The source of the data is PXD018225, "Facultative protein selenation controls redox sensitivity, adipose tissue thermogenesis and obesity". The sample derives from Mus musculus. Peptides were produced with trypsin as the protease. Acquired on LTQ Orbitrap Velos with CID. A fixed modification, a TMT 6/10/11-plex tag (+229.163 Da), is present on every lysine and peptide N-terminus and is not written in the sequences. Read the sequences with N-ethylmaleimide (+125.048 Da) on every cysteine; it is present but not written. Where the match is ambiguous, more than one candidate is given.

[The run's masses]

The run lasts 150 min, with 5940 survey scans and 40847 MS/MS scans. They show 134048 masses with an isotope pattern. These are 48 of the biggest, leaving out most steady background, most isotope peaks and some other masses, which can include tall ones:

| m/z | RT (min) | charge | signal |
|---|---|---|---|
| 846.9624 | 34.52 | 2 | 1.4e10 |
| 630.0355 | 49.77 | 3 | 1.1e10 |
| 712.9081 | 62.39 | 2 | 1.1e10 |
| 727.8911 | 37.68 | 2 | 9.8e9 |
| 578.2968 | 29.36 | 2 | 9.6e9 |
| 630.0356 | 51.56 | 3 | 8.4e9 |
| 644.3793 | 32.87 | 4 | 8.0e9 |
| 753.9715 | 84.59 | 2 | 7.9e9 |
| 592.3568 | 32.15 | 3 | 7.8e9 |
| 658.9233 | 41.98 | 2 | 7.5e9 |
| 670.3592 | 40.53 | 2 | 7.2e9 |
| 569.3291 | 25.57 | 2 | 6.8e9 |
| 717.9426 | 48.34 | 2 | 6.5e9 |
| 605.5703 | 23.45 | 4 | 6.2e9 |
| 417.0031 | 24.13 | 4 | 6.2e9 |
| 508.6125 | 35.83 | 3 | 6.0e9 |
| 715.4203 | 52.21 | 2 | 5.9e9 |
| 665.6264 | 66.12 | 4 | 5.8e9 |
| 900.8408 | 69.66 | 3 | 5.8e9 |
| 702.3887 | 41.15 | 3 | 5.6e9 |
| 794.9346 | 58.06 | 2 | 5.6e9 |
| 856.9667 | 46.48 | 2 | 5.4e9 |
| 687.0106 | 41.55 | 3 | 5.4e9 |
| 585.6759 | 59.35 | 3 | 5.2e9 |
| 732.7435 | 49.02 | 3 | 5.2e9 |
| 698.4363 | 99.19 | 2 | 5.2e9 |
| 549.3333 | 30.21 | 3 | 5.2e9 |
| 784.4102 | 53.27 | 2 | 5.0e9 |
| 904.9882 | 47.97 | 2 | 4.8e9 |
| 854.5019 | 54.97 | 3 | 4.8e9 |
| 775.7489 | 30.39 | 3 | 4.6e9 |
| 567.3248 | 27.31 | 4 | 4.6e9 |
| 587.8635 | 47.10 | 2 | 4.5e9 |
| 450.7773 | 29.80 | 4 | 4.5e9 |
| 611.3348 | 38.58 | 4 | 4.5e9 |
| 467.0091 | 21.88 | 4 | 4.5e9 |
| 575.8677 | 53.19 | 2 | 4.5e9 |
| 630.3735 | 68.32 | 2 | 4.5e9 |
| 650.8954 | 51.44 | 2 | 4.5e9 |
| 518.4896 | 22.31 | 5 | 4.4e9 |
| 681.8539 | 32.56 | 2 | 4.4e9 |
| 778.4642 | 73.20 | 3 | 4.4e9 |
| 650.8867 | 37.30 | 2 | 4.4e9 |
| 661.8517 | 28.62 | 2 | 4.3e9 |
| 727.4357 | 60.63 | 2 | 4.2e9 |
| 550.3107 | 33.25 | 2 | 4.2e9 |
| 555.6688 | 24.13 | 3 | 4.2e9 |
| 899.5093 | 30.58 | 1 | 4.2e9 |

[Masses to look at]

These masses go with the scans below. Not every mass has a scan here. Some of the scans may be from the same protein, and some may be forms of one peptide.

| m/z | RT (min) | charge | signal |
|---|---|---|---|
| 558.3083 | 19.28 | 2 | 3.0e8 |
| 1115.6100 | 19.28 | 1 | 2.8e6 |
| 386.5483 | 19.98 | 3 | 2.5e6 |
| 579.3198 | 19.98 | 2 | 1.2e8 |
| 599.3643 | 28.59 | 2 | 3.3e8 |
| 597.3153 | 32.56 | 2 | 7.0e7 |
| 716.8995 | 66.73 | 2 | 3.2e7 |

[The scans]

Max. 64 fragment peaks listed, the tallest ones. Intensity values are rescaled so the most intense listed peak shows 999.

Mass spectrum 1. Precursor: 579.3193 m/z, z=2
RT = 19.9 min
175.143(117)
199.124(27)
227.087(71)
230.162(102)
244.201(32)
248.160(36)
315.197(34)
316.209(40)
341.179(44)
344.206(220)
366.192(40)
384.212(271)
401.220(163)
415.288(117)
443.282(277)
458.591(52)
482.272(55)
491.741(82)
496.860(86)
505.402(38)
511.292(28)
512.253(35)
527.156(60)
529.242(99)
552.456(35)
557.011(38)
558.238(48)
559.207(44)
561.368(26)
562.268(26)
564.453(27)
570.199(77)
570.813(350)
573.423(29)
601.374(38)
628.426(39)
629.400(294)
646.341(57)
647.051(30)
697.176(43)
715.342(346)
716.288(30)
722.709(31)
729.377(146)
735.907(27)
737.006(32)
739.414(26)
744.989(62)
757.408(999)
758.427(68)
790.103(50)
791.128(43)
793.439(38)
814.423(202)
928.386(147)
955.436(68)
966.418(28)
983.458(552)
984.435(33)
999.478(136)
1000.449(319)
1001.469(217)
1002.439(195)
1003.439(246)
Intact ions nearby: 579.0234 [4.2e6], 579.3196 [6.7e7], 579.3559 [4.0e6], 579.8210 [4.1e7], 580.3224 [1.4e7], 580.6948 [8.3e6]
Top candidate: NVWQPER
Conf.: 95%
Peak labels:
401.220	y3
715.342	y5
814.423	y6
344.206	b1
443.282	b2
757.408	b4
512.253	y4-NH3
739.414	b4-H2O
316.209	a1
415.288	a2
601.374	a3
570.813	prec-NH3 2+

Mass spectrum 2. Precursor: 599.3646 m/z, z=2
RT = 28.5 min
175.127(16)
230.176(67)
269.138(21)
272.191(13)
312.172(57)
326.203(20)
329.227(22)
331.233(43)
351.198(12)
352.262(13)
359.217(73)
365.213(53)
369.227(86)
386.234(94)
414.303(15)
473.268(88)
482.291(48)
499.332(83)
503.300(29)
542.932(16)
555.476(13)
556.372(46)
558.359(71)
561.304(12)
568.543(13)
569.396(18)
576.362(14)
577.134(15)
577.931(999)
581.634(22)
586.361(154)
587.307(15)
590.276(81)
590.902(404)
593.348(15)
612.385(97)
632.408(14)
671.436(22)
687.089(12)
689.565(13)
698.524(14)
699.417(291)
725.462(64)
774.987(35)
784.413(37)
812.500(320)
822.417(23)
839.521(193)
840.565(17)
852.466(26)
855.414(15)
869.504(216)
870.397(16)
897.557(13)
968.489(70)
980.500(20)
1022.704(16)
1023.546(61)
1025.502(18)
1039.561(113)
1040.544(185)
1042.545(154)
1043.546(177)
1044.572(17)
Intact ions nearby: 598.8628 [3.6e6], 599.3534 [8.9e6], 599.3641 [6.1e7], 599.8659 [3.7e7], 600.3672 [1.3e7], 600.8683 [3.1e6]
Top candidate: ENILLGPGR
Conf.: 65%
Other contenders: ENIILGPGR 35%
Peak labels, assuming the first:
612.385	y6
725.462	y7
839.521	y8
359.217	b1
473.268	b2
586.361	b3
699.417	b4
812.500	b5
869.504	b6
312.172	y3-NH3
482.291	y5-NH3
558.359	a3
671.436	a4

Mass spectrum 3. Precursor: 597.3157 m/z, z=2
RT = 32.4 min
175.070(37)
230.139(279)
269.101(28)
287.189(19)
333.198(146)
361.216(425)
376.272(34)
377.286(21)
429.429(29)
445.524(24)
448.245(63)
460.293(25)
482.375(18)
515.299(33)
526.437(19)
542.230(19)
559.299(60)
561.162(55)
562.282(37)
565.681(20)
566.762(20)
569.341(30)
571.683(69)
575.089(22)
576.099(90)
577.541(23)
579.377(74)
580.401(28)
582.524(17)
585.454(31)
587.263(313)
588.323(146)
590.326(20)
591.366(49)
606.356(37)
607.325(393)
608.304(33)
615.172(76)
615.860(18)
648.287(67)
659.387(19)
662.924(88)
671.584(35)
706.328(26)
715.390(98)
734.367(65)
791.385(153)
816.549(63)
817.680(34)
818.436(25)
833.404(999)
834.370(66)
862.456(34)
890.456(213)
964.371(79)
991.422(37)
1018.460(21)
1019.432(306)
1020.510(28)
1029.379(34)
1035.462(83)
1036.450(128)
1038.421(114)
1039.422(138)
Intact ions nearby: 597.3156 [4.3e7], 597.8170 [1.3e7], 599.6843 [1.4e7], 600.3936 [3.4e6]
Top candidate: MPEFGVER
Conf.: 99%
Peak labels:
607.325	y5
833.404	y7
361.216	b1
734.367	b4
791.385	b5
890.456	b6
559.299	a3
862.456	a6

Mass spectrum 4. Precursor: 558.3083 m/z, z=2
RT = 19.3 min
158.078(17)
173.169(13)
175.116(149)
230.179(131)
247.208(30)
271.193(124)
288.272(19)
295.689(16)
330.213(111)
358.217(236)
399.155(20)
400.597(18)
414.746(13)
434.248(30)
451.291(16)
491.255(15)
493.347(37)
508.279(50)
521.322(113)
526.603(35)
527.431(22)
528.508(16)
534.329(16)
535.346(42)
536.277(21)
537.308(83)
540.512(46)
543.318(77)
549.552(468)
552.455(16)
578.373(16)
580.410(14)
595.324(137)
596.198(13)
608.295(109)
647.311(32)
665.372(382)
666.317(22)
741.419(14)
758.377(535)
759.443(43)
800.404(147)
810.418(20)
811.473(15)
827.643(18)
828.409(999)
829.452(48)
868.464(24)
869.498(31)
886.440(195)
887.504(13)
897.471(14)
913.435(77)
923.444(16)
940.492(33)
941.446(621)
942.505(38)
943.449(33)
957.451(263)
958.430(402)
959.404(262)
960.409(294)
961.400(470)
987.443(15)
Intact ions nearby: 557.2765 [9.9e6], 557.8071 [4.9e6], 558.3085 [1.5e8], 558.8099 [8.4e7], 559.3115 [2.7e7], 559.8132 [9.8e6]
Top candidate: QYSGYLR
Conf.: 99%
Peak labels:
175.116	y1
508.279	y4
595.324	y5
758.377	y6
358.217	b1
608.295	b3
665.372	b4
828.409	b5
434.248	y3-NH3
491.255	y4-NH3
647.311	b4-H2O
810.418	b5-H2O
923.444	b6-H2O
800.404	a5

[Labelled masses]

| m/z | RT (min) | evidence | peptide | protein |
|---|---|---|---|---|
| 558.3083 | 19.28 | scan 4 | QYSGYLR | Ctsa |
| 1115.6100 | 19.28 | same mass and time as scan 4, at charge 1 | QYSGYLR | Ctsa |
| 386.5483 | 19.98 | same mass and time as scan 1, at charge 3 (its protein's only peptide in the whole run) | NVWQPER | Sgce (rests on one peptide) |
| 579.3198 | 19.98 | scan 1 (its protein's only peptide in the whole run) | NVWQPER | Sgce (rests on one peptide) |
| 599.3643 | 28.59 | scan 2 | ENILLGPGR (I or L uncertain) | Acad10 |
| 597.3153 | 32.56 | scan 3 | MPEFGVER | Ecsit |
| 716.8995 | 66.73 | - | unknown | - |